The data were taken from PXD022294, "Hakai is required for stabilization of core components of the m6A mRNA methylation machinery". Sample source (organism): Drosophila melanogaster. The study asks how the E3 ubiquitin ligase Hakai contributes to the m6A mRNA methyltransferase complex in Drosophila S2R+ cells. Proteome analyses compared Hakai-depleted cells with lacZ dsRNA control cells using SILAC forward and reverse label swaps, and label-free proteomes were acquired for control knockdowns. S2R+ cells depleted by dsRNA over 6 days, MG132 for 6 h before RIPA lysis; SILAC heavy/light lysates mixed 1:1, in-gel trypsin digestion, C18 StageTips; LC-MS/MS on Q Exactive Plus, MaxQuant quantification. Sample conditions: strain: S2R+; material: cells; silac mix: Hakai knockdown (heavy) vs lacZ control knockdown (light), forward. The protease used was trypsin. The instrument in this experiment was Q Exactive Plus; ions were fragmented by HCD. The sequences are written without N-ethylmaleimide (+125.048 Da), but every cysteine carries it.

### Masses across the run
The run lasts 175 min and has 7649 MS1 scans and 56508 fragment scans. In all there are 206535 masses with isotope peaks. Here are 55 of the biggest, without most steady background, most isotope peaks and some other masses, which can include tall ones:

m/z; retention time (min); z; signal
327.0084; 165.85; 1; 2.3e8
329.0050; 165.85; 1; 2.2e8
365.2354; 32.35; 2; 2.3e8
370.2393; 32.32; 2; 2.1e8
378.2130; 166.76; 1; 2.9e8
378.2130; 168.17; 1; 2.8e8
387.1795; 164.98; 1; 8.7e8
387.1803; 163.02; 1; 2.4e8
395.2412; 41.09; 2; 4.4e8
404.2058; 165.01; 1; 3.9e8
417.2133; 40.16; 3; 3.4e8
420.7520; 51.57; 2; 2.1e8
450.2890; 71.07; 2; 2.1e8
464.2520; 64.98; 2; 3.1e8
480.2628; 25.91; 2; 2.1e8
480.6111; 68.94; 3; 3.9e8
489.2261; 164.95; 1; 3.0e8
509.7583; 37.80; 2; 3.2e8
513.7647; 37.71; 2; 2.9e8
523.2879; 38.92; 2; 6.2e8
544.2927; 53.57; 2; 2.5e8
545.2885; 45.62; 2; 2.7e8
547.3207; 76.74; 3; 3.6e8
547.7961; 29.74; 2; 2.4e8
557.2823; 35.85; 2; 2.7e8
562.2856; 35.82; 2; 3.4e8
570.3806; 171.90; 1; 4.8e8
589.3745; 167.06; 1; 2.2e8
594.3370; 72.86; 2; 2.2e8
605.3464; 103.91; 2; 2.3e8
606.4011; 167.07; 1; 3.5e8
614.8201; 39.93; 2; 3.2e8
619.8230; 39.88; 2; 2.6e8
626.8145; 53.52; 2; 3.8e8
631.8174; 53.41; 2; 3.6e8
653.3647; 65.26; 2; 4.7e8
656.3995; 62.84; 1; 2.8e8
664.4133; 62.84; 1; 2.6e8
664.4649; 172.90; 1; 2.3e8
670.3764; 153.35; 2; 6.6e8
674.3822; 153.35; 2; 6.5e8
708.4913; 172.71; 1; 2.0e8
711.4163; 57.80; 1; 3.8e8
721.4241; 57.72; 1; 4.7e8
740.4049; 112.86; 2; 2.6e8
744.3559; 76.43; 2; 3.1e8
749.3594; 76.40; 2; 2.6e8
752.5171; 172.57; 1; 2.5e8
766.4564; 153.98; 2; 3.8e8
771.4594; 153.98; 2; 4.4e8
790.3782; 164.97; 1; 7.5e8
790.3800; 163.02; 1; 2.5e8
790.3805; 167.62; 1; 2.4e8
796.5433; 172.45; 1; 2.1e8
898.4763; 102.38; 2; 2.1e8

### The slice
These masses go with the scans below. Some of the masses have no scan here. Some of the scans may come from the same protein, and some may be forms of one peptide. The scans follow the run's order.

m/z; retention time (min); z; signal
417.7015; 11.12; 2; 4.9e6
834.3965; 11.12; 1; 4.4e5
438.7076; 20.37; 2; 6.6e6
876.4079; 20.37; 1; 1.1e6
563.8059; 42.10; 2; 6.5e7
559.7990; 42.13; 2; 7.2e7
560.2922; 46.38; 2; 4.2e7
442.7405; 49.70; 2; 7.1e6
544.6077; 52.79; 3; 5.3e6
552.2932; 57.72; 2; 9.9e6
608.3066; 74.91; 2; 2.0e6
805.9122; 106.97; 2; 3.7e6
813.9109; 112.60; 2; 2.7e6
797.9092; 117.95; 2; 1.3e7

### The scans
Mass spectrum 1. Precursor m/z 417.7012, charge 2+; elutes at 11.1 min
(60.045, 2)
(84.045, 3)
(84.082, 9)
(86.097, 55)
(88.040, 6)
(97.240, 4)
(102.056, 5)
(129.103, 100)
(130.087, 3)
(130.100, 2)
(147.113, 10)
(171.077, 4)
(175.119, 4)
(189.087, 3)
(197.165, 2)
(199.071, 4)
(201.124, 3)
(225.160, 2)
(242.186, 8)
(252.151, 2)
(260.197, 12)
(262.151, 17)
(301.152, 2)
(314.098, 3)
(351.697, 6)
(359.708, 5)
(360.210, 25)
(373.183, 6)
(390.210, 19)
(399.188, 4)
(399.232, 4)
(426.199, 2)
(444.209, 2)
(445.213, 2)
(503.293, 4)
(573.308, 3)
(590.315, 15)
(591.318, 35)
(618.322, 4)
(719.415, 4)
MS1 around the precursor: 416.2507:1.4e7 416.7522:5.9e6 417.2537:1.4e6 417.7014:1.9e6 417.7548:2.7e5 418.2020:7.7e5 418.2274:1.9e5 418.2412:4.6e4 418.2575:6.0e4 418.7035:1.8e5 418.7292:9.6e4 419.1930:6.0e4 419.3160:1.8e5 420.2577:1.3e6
Matches:
1) ESDLQSR - strong, 95%
From: Fimbrin (Fim, O61604)
Assignments:
(60.045, 2) <imm S>
(84.045, 3) <imm E-H2O>
(84.082, 9) <?>
(86.097, 55) <imm L/I>
(88.040, 6) <imm D>
(97.240, 4) <?>
(102.056, 5) <a1>
(129.103, 100) <?>
(130.087, 3) <?>
(130.100, 2) <?>
(147.113, 10) <?>
(171.077, 4) <?>
(175.119, 4) <y1>
(189.087, 3) <a2>
(197.165, 2) <?>
(199.071, 4) <b2-H2O>
(201.124, 3) <?>
(225.160, 2) <?>
(242.186, 8) <?>
(252.151, 2) <y4^2+>
(260.197, 12) <?>
(262.151, 17) <y2>
(301.152, 2) <y5-NH3^2+>
(314.098, 3) <b3-H2O>
(351.697, 6) <?>
(359.708, 5) <?>
(360.210, 25) <?>
(373.183, 6) <y3-NH3>
(390.210, 19) <y3>
(399.188, 4) <?>
(399.232, 4) <?>
(426.199, 2) <?>
(444.209, 2) <internal SDLQ>
(445.213, 2) <?>
(503.293, 4) <y4>
(573.308, 3) <?>
(590.315, 15) <?>
(591.318, 35) <?>
(618.322, 4) <y5>
(719.415, 4) <?>

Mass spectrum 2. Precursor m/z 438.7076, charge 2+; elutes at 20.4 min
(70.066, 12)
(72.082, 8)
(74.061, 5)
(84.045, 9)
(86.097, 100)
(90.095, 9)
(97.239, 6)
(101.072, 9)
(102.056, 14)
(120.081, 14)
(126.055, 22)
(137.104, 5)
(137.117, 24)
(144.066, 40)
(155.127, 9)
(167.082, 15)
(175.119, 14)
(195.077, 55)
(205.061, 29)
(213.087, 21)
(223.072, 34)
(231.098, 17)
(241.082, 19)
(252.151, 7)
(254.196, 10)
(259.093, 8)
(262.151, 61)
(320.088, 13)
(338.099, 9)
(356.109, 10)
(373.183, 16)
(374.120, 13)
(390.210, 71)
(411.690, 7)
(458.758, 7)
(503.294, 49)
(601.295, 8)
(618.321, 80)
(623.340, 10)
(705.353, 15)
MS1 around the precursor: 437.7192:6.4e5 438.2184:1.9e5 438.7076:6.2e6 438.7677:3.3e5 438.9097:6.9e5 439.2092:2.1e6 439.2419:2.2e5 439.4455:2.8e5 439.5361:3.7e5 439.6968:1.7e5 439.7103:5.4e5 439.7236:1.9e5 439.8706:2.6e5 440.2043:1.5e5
Compared with scan 1, this peptide measures about 42.01 Da heavier. The peaks in common include that scan's y1, y2, y3, y4, y4^2+ and y5.
Matches:
1) [Acetyl]-ESDLQSR - strong, 90%
From: Fimbrin (Fim, O61604)
Assignments:
(70.066, 12) <?>
(72.082, 8) <?>
(74.061, 5) <?>
(84.045, 9) <imm E-H2O>
(86.097, 100) <imm L/I>
(90.095, 9) <?>
(97.239, 6) <?>
(101.072, 9) <imm Q>
(102.056, 14) <imm E>
(120.081, 14) <?>
(126.055, 22) <?>
(137.104, 5) <?>
(137.117, 24) <?>
(144.066, 40) <a1>
(155.127, 9) <?>
(167.082, 15) <?>
(175.119, 14) <y1>
(195.077, 55) <?>
(205.061, 29) <?>
(213.087, 21) <?>
(223.072, 34) <?>
(231.098, 17) <a2>
(241.082, 19) <b2-H2O>
(252.151, 7) <y4^2+>
(254.196, 10) <?>
(259.093, 8) <b2>
(262.151, 61) <y2>
(320.088, 13) <?>
(338.099, 9) <?>
(356.109, 10) <b3-H2O>
(373.183, 16) <y3-NH3>
(374.120, 13) <b3>
(390.210, 71) <y3>
(411.690, 7) <?>
(458.758, 7) <?>
(503.294, 49) <y4>
(601.295, 8) <y5-NH3>
(618.321, 80) <y5>
(623.340, 10) <?>
(705.353, 15) <y6>

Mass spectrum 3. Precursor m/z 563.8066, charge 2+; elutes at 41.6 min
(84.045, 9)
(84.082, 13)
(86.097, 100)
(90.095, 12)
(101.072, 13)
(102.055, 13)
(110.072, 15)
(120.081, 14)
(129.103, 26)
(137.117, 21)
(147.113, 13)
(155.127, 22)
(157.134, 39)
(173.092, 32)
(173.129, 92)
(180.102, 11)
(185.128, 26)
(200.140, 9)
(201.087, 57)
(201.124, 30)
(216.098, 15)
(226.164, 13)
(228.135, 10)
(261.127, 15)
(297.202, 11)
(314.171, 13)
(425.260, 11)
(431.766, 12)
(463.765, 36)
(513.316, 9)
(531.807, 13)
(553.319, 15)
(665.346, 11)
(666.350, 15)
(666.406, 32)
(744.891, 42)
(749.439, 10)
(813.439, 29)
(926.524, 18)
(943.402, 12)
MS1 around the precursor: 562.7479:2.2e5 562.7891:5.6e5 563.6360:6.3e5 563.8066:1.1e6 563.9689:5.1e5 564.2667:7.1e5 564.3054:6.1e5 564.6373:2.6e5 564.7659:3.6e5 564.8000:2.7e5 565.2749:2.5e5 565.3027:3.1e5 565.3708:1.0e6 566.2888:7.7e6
Matches:
1) AEIM[Oxidation]LQQAAK[Label:13C(6)15N(2)] - very strong, 99%
From: Fimbrin (Fim, O61604)
Assignments:
(84.045, 9) <imm E-H2O>
(84.082, 13) <?>
(86.097, 100) <imm L/I>
(90.095, 12) <?>
(101.072, 13) <imm Q>
(102.055, 13) <imm E>
(110.072, 15) <?>
(120.081, 14) <?>
(129.103, 26) <?>
(137.117, 21) <y1-H2O>
(147.113, 13) <?>
(155.127, 22) <y1>
(157.134, 39) <?>
(173.092, 32) <a2>
(173.129, 92) <?>
(180.102, 11) <?>
(185.128, 26) <?>
(200.140, 9) <?>
(201.087, 57) <b2>
(201.124, 30) <?>
(216.098, 15) <?>
(226.164, 13) <y2>
(228.135, 10) <?>
(261.127, 15) <internal IM[Oxidation]>
(297.202, 11) <y3>
(314.171, 13) <b3>
(425.260, 11) <y4>
(431.766, 12) <y8-CH4SO^2+>
(463.765, 36) <y8^2+>
(513.316, 9) <?>
(531.807, 13) <prec-CH4SO^2+>
(553.319, 15) <y5>
(665.346, 11) <?>
(666.350, 15) <?>
(666.406, 32) <y6>
(744.891, 42) <?>
(749.439, 10) <y7-CH4SO>
(813.439, 29) <y7>
(926.524, 18) <y8>
(943.402, 12) <?>

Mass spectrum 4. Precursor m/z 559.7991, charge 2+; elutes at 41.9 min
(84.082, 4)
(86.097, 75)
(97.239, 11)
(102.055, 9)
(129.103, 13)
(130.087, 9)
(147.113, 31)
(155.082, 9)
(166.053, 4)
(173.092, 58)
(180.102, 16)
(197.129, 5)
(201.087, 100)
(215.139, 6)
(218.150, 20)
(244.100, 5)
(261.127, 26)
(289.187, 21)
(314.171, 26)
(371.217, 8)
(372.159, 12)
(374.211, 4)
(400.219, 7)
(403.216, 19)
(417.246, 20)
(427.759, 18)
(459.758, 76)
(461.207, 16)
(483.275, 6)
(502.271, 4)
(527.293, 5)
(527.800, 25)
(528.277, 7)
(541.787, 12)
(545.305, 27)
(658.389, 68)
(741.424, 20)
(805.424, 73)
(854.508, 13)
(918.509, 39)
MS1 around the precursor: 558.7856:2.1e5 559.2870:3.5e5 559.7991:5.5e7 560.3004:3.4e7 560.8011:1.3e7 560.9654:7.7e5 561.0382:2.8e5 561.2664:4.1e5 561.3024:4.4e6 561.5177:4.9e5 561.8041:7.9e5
Compared with scan 3, this peptide measures about 8.02 Da lighter. The peaks in common include that scan's b2 and b3. Moved by the same mass: that scan's y1 to 147.113, y2 to 218.150, y3 to 289.187, y4 to 417.246, y5 to 545.305.
Matches:
1) AEIM[Oxidation]LQQAAK - very strong, 99%
From: Fimbrin (Fim, O61604)
Assignments:
(84.082, 4) <imm K-NH3>
(86.097, 75) <imm L/I>
(97.239, 11) <?>
(102.055, 9) <imm E>
(129.103, 13) <y1-H2O>
(130.087, 9) <y1-NH3>
(147.113, 31) <y1>
(155.082, 9) <?>
(166.053, 4) <?>
(173.092, 58) <a2>
(180.102, 16) <?>
(197.129, 5) <?>
(201.087, 100) <b2>
(215.139, 6) <?>
(218.150, 20) <y2>
(244.100, 5) <?>
(261.127, 26) <internal IM[Oxidation]>
(289.187, 21) <y3>
(314.171, 26) <b3>
(371.217, 8) <y7-CH4SO^2+>
(372.159, 12) <?>
(374.211, 4) <internal IM[Oxidation]L>
(400.219, 7) <y4-NH3>
(403.216, 19) <y7^2+>
(417.246, 20) <y4>
(427.759, 18) <y8-CH4SO^2+>
(459.758, 76) <y8^2+>
(461.207, 16) <b4>
(483.275, 6) <?>
(502.271, 4) <internal IM[Oxidation]LQ>
(527.293, 5) <?>
(527.800, 25) <prec-CH4SO^2+>
(528.277, 7) <y5-NH3>
(541.787, 12) <?>
(545.305, 27) <y5>
(658.389, 68) <y6>
(741.424, 20) <y7-CH4SO>
(805.424, 73) <y7>
(854.508, 13) <y8-CH4SO>
(918.509, 39) <y8>

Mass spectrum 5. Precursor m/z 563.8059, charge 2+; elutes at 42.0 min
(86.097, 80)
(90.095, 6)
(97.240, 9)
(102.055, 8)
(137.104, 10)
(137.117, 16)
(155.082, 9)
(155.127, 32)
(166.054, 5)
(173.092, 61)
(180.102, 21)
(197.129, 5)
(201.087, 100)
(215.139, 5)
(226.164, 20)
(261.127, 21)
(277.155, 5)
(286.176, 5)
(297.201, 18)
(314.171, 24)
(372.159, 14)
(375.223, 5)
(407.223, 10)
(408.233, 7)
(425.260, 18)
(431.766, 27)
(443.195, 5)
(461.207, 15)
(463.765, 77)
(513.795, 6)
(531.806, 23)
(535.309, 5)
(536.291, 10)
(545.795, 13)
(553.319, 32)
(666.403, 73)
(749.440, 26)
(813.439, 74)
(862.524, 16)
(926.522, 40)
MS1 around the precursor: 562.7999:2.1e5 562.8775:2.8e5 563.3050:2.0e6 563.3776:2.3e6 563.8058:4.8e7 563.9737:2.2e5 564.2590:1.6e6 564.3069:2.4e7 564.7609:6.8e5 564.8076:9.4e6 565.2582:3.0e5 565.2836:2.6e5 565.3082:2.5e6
Same precursor as scan 3 and at about the same time. Recurring here: that scan's y2, y3, y4, y5, y6, y7, y8 and y8^2+.
Matches:
1) AEIM[Oxidation]LQQAAK[Label:13C(6)15N(2)] - very strong, 99%
From: Fimbrin (Fim, O61604)
Assignments:
(86.097, 80) <imm L/I>
(90.095, 6) <?>
(97.240, 9) <?>
(102.055, 8) <imm E>
(137.104, 10) <?>
(137.117, 16) <y1-H2O>
(155.082, 9) <?>
(155.127, 32) <y1>
(166.054, 5) <?>
(173.092, 61) <a2>
(180.102, 21) <?>
(197.129, 5) <?>
(201.087, 100) <b2>
(215.139, 5) <?>
(226.164, 20) <y2>
(261.127, 21) <internal IM[Oxidation]>
(277.155, 5) <?>
(286.176, 5) <a3>
(297.201, 18) <y3>
(314.171, 24) <b3>
(372.159, 14) <?>
(375.223, 5) <y7-CH4SO^2+>
(407.223, 10) <y7^2+>
(408.233, 7) <y4-NH3>
(425.260, 18) <y4>
(431.766, 27) <y8-CH4SO^2+>
(443.195, 5) <b4-H2O>
(461.207, 15) <b4>
(463.765, 77) <y8^2+>
(513.795, 6) <?>
(531.806, 23) <prec-CH4SO^2+>
(535.309, 5) <?>
(536.291, 10) <y5-NH3>
(545.795, 13) <?>
(553.319, 32) <y5>
(666.403, 73) <y6>
(749.440, 26) <y7-CH4SO>
(813.439, 74) <y7>
(862.524, 16) <y8-CH4SO>
(926.522, 40) <y8>

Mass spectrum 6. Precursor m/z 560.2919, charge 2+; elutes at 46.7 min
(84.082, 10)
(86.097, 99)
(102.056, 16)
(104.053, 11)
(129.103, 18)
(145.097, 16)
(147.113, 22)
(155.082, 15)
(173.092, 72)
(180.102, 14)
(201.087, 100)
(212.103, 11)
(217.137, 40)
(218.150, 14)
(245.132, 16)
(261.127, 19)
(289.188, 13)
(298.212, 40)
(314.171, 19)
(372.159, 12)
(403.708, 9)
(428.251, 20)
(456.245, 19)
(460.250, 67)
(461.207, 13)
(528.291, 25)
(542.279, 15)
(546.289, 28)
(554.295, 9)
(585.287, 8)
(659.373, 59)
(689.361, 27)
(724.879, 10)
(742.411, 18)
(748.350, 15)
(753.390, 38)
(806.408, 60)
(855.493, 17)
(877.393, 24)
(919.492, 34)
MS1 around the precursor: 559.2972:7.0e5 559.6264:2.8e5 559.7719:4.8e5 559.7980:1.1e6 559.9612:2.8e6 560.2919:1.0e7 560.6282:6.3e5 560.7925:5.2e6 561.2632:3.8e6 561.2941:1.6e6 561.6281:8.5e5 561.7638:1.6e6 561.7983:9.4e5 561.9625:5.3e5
Relative to scan 4, the neutral mass is about 0.99 Da heavier. The peaks in common include scan 4's b2, b3, b4, y1, y2 and y3. Moved by the same mass, divided by the ion's charge: scan 4's y5 to 546.289, y6 to 659.373, y7 to 806.408, y7^2+ to 403.708, y8 to 919.492.
Matches:
1) AEIM[Oxidation]LQQ[Deamidated]AAK - weak, 55%
2) AEIM[Oxidation]LQ[Deamidated]QAAK - weak, 40%
The peaks do not settle the modification site.
From: Fimbrin (Fim, O61604)
Assignments, assuming the first:
(84.082, 10) <imm K-NH3>
(86.097, 99) <imm L/I>
(102.056, 16) <imm E>
(104.053, 11) <imm M>
(129.103, 18) <y1-H2O>
(145.097, 16) <?>
(147.113, 22) <y1>
(155.082, 15) <?>
(173.092, 72) <a2>
(180.102, 14) <?>
(201.087, 100) <b2>
(212.103, 11) <?>
(217.137, 40) <?>
(218.150, 14) <y2>
(245.132, 16) <?>
(261.127, 19) <internal IM[Oxidation]>
(289.188, 13) <y3>
(298.212, 40) <?>
(314.171, 19) <b3>
(372.159, 12) <?>
(403.708, 9) <y7^2+>
(428.251, 20) <y8-CH4SO^2+>
(456.245, 19) <?>
(460.250, 67) <y8^2+>
(461.207, 13) <b4>
(528.291, 25) <prec-CH4SO^2+>
(542.279, 15) <?>
(546.289, 28) <y5>
(554.295, 9) <?>
(585.287, 8) <?>
(659.373, 59) <y6>
(689.361, 27) <?>
(724.879, 10) <?>
(742.411, 18) <y7-CH4SO>
(748.350, 15) <?>
(753.390, 38) <?>
(806.408, 60) <y7>
(855.493, 17) <y8-CH4SO>
(877.393, 24) <?>
(919.492, 34) <y8>

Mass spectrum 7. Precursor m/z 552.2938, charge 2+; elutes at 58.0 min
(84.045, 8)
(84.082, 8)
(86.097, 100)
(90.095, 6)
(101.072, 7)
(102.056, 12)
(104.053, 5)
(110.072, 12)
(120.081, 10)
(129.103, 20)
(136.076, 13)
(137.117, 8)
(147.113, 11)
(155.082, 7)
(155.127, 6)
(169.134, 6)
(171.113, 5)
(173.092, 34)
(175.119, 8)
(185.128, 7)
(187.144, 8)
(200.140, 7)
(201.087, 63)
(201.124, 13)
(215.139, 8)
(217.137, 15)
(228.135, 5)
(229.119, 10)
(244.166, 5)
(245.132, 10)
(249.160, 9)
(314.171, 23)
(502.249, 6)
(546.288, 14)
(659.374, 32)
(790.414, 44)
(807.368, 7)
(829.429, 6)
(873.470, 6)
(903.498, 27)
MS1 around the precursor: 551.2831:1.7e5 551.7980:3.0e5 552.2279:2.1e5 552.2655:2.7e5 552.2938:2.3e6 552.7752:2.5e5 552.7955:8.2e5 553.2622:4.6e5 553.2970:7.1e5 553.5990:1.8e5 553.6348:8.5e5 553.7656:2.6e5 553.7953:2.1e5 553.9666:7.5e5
Compared with scan 4, the neutral mass is about 15.01 Da lighter. Recurring here: scan 4's b2, b3 and y1. Moved by the same mass: scan 4's y7 to 790.414, y8 to 903.498.
Matches:
1) AEIMLQ[Deamidated]QAAK - weak, 55%
2) AEIMLQQ[Deamidated]AAK - weak, 40%
The peaks do not settle the modification site.
From: Fimbrin (Fim, O61604)
Assignments, assuming the first:
(84.045, 8) <imm E-H2O>
(84.082, 8) <imm K-NH3>
(86.097, 100) <imm L/I>
(90.095, 6) <?>
(101.072, 7) <imm Q>
(102.056, 12) <imm E>
(104.053, 5) <imm M>
(110.072, 12) <?>
(120.081, 10) <?>
(129.103, 20) <y1-H2O>
(136.076, 13) <?>
(137.117, 8) <?>
(147.113, 11) <y1>
(155.082, 7) <?>
(155.127, 6) <?>
(169.134, 6) <?>
(171.113, 5) <?>
(173.092, 34) <a2>
(175.119, 8) <?>
(185.128, 7) <?>
(187.144, 8) <?>
(200.140, 7) <y2-H2O>
(201.087, 63) <b2>
(201.124, 13) <y2-NH3>
(215.139, 8) <?>
(217.137, 15) <internal IM-CO>
(228.135, 5) <?>
(229.119, 10) <?>
(244.166, 5) <?>
(245.132, 10) <internal IM>
(249.160, 9) <?>
(314.171, 23) <b3>
(502.249, 6) <?>
(546.288, 14) <y5>
(659.374, 32) <y6>
(790.414, 44) <y7>
(807.368, 7) <?>
(829.429, 6) <?>
(873.470, 6) <?>
(903.498, 27) <y8>

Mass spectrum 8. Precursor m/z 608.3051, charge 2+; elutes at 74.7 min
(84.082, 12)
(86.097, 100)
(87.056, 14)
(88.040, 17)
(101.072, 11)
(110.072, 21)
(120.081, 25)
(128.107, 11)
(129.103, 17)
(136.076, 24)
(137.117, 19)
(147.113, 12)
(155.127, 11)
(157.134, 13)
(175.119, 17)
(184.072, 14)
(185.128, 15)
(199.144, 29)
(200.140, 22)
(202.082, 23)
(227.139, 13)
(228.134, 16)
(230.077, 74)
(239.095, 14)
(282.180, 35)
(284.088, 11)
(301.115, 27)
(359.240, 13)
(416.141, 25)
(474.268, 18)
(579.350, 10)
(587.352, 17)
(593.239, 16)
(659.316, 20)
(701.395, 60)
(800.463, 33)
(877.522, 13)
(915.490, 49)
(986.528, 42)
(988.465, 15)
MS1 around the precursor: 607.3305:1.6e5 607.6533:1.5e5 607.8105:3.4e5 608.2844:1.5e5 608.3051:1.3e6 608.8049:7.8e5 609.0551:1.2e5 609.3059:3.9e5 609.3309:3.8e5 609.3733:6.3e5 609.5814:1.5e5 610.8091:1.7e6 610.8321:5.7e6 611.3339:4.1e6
Matches:
1) NDADVNLDALR - very strong, 99%
From: Fimbrin (Fim, O61604)
Assignments:
(84.082, 12) <?>
(86.097, 100) <imm L/I>
(87.056, 14) <a1>
(88.040, 17) <imm D>
(101.072, 11) <?>
(110.072, 21) <?>
(120.081, 25) <?>
(128.107, 11) <?>
(129.103, 17) <?>
(136.076, 24) <?>
(137.117, 19) <?>
(147.113, 12) <?>
(155.127, 11) <?>
(157.134, 13) <internal AL-CO>
(175.119, 17) <y1>
(184.072, 14) <?>
(185.128, 15) <internal AL>
(199.144, 29) <?>
(200.140, 22) <internal NL-CO>
(202.082, 23) <a2>
(227.139, 13) <?>
(228.134, 16) <internal NL>
(230.077, 74) <b2>
(239.095, 14) <?>
(282.180, 35) <?>
(284.088, 11) <b3-NH3>
(301.115, 27) <b3>
(359.240, 13) <y3>
(416.141, 25) <b4>
(474.268, 18) <y4>
(579.350, 10) <?>
(587.352, 17) <y5>
(593.239, 16) <?>
(659.316, 20) <?>
(701.395, 60) <y6>
(800.463, 33) <y7>
(877.522, 13) <?>
(915.490, 49) <y8>
(986.528, 42) <y9>
(988.465, 15) <?>

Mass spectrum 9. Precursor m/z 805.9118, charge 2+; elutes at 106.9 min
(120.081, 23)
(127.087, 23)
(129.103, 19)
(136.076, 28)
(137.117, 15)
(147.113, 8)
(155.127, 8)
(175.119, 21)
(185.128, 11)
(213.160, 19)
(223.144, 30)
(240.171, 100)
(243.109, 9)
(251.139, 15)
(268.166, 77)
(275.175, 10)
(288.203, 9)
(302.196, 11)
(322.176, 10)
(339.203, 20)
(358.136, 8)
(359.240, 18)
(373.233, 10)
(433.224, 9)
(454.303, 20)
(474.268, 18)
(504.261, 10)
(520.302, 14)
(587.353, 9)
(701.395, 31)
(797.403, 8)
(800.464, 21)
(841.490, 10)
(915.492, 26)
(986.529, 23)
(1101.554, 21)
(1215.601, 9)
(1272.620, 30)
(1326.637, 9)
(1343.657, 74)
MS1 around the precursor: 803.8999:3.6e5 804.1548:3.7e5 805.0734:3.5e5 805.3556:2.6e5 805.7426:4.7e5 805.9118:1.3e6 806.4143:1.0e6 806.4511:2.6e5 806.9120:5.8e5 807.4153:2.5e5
Compared with scan 8, this peptide measures about 395.21 Da heavier. Shared peaks include that scan's y1, y3, y4, y5, y6, y7, y8 and y9.
Matches:
1) [Delta:H(2)C(2)]-QIAGNDADVNLDALR - moderate, 75%
From: Fimbrin (Fim, O61604), if the peptide is right
Assignments:
(120.081, 23) <?>
(127.087, 23) <a1>
(129.103, 19) <?>
(136.076, 28) <?>
(137.117, 15) <?>
(147.113, 8) <?>
(155.127, 8) <?>
(175.119, 21) <y1>
(185.128, 11) <internal IA>
(213.160, 19) <?>
(223.144, 30) <?>
(240.171, 100) <a2>
(243.109, 9) <internal AGN>
(251.139, 15) <b2-NH3>
(268.166, 77) <b2>
(275.175, 10) <?>
(288.203, 9) <y2>
(302.196, 11) <?>
(322.176, 10) <b3-NH3>
(339.203, 20) <b3>
(358.136, 8) <internal AGND>
(359.240, 18) <y3>
(373.233, 10) <?>
(433.224, 9) <?>
(454.303, 20) <?>
(474.268, 18) <y4>
(504.261, 10) <?>
(520.302, 14) <?>
(587.353, 9) <y5>
(701.395, 31) <y6>
(797.403, 8) <prec-NH3^2+>
(800.464, 21) <y7>
(841.490, 10) <?>
(915.492, 26) <y8>
(986.529, 23) <y9>
(1101.554, 21) <y10>
(1215.601, 9) <y11>
(1272.620, 30) <y12>
(1326.637, 9) <y13-NH3>
(1343.657, 74) <y13>

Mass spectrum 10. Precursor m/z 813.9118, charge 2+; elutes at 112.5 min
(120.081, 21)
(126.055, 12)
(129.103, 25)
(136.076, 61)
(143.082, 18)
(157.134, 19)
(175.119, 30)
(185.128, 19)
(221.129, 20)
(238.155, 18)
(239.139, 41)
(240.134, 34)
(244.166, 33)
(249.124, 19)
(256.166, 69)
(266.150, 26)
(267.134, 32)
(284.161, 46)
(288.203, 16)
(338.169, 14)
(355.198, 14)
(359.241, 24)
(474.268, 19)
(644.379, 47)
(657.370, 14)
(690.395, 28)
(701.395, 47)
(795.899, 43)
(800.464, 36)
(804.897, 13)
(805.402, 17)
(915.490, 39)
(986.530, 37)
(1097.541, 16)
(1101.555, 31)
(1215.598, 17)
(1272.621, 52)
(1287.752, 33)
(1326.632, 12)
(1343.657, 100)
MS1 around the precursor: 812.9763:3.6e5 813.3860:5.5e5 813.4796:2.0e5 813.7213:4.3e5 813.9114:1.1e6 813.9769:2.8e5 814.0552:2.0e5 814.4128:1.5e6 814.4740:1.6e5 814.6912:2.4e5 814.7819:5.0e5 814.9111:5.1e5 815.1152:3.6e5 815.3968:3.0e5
Matches:
1) [Acetyl]-QIAGNDADVNLDALR - very weak, 30%
From: Fimbrin (Fim, O61604), if the peptide is right
Assignments:
(120.081, 21) <?>
(126.055, 12) <?>
(129.103, 25) <?>
(136.076, 61) <?>
(143.082, 18) <a1>
(157.134, 19) <internal IA-CO>
(175.119, 30) <y1>
(185.128, 19) <internal IA>
(221.129, 20) <?>
(238.155, 18) <?>
(239.139, 41) <?>
(240.134, 34) <?>
(244.166, 33) <?>
(249.124, 19) <?>
(256.166, 69) <a2>
(266.150, 26) <b2-H2O>
(267.134, 32) <b2-NH3>
(284.161, 46) <b2>
(288.203, 16) <y2>
(338.169, 14) <b3-NH3>
(355.198, 14) <b3>
(359.241, 24) <y3>
(474.268, 19) <y4>
(644.379, 47) <?>
(657.370, 14) <?>
(690.395, 28) <?>
(701.395, 47) <y6>
(795.899, 43) <?>
(800.464, 36) <y7>
(804.897, 13) <prec-H2O^2+>
(805.402, 17) <prec-NH3^2+>
(915.490, 39) <y8>
(986.530, 37) <y9>
(1097.541, 16) <?>
(1101.555, 31) <y10>
(1215.598, 17) <y11>
(1272.621, 52) <y12>
(1287.752, 33) <?>
(1326.632, 12) <y13-NH3>
(1343.657, 100) <y13>

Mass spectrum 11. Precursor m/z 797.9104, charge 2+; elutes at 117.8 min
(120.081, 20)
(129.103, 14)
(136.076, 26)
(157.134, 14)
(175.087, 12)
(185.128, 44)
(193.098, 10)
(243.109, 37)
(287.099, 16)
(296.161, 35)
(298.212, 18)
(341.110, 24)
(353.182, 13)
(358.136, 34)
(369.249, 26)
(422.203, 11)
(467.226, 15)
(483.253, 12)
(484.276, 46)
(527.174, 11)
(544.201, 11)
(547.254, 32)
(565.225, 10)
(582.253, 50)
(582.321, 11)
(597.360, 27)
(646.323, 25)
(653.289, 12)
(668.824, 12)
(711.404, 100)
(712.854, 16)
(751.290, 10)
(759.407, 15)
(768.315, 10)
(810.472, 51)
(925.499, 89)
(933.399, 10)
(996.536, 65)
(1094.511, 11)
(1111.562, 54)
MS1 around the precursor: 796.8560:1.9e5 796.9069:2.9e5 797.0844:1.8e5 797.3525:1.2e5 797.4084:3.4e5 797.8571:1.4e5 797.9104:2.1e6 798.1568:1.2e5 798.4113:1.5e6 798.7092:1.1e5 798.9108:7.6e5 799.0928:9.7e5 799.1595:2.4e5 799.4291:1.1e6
Matches:
1) QIAGNDADVNLDALR[Label:13C(6)15N(4)] - very strong, 99%
From: Fimbrin (Fim, O61604)
Assignments:
(120.081, 20) <?>
(129.103, 14) <?>
(136.076, 26) <?>
(157.134, 14) <?>
(175.087, 12) <?>
(185.128, 44) <y1>
(193.098, 10) <?>
(243.109, 37) <internal AGN>
(287.099, 16) <internal GND>
(296.161, 35) <b3-NH3>
(298.212, 18) <y2>
(341.110, 24) <?>
(353.182, 13) <b4-NH3>
(358.136, 34) <internal AGND>
(369.249, 26) <y3>
(422.203, 11) <?>
(467.226, 15) <b5-NH3>
(483.253, 12) <?>
(484.276, 46) <y4>
(527.174, 11) <?>
(544.201, 11) <?>
(547.254, 32) <?>
(565.225, 10) <?>
(582.253, 50) <b6-NH3>
(582.321, 11) <?>
(597.360, 27) <y5>
(646.323, 25) <?>
(653.289, 12) <b7-NH3>
(668.824, 12) <y13-NH3^2+>
(711.404, 100) <y6>
(712.854, 16) <?>
(751.290, 10) <?>
(759.407, 15) <?>
(768.315, 10) <b8-NH3>
(810.472, 51) <y7>
(925.499, 89) <y8>
(933.399, 10) <?>
(996.536, 65) <y9>
(1094.511, 11) <b11-NH3>
(1111.562, 54) <y10>

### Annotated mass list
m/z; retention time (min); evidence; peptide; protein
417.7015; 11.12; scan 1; ESDLQSR; Fim
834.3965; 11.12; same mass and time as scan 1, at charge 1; ESDLQSR; Fim
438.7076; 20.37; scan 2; [Acetyl]-ESDLQSR; Fim
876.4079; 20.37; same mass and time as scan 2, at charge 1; [Acetyl]-ESDLQSR; Fim
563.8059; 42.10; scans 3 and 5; AEIM[Oxidation]LQQAAK[Label:13C(6)15N(2)]; Fim
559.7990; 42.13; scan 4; AEIM[Oxidation]LQQAAK; Fim
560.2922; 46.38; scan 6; AEIM[Oxidation]LQQ[Deamidated]AAK (site uncertain); Fim
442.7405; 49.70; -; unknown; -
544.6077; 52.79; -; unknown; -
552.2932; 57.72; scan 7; AEIMLQ[Deamidated]QAAK (site uncertain); Fim
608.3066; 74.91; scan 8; NDADVNLDALR; Fim
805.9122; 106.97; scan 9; [Delta:H(2)C(2)]-QIAGNDADVNLDALR (uncertain); Fim, if the peptide is right
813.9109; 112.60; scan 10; [Acetyl]-QIAGNDADVNLDALR (only a guess); Fim, if the peptide is right
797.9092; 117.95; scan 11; QIAGNDADVNLDALR[Label:13C(6)15N(4)]; Fim

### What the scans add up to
- Scans 1, 2, 3, 4, 5, 6, 7, 8 and 11: 4 peptides of Fimbrin (Fim, O61604). These scans cover residues 311-342 of its 640 residues. Scans 9 and 10 may belong here too.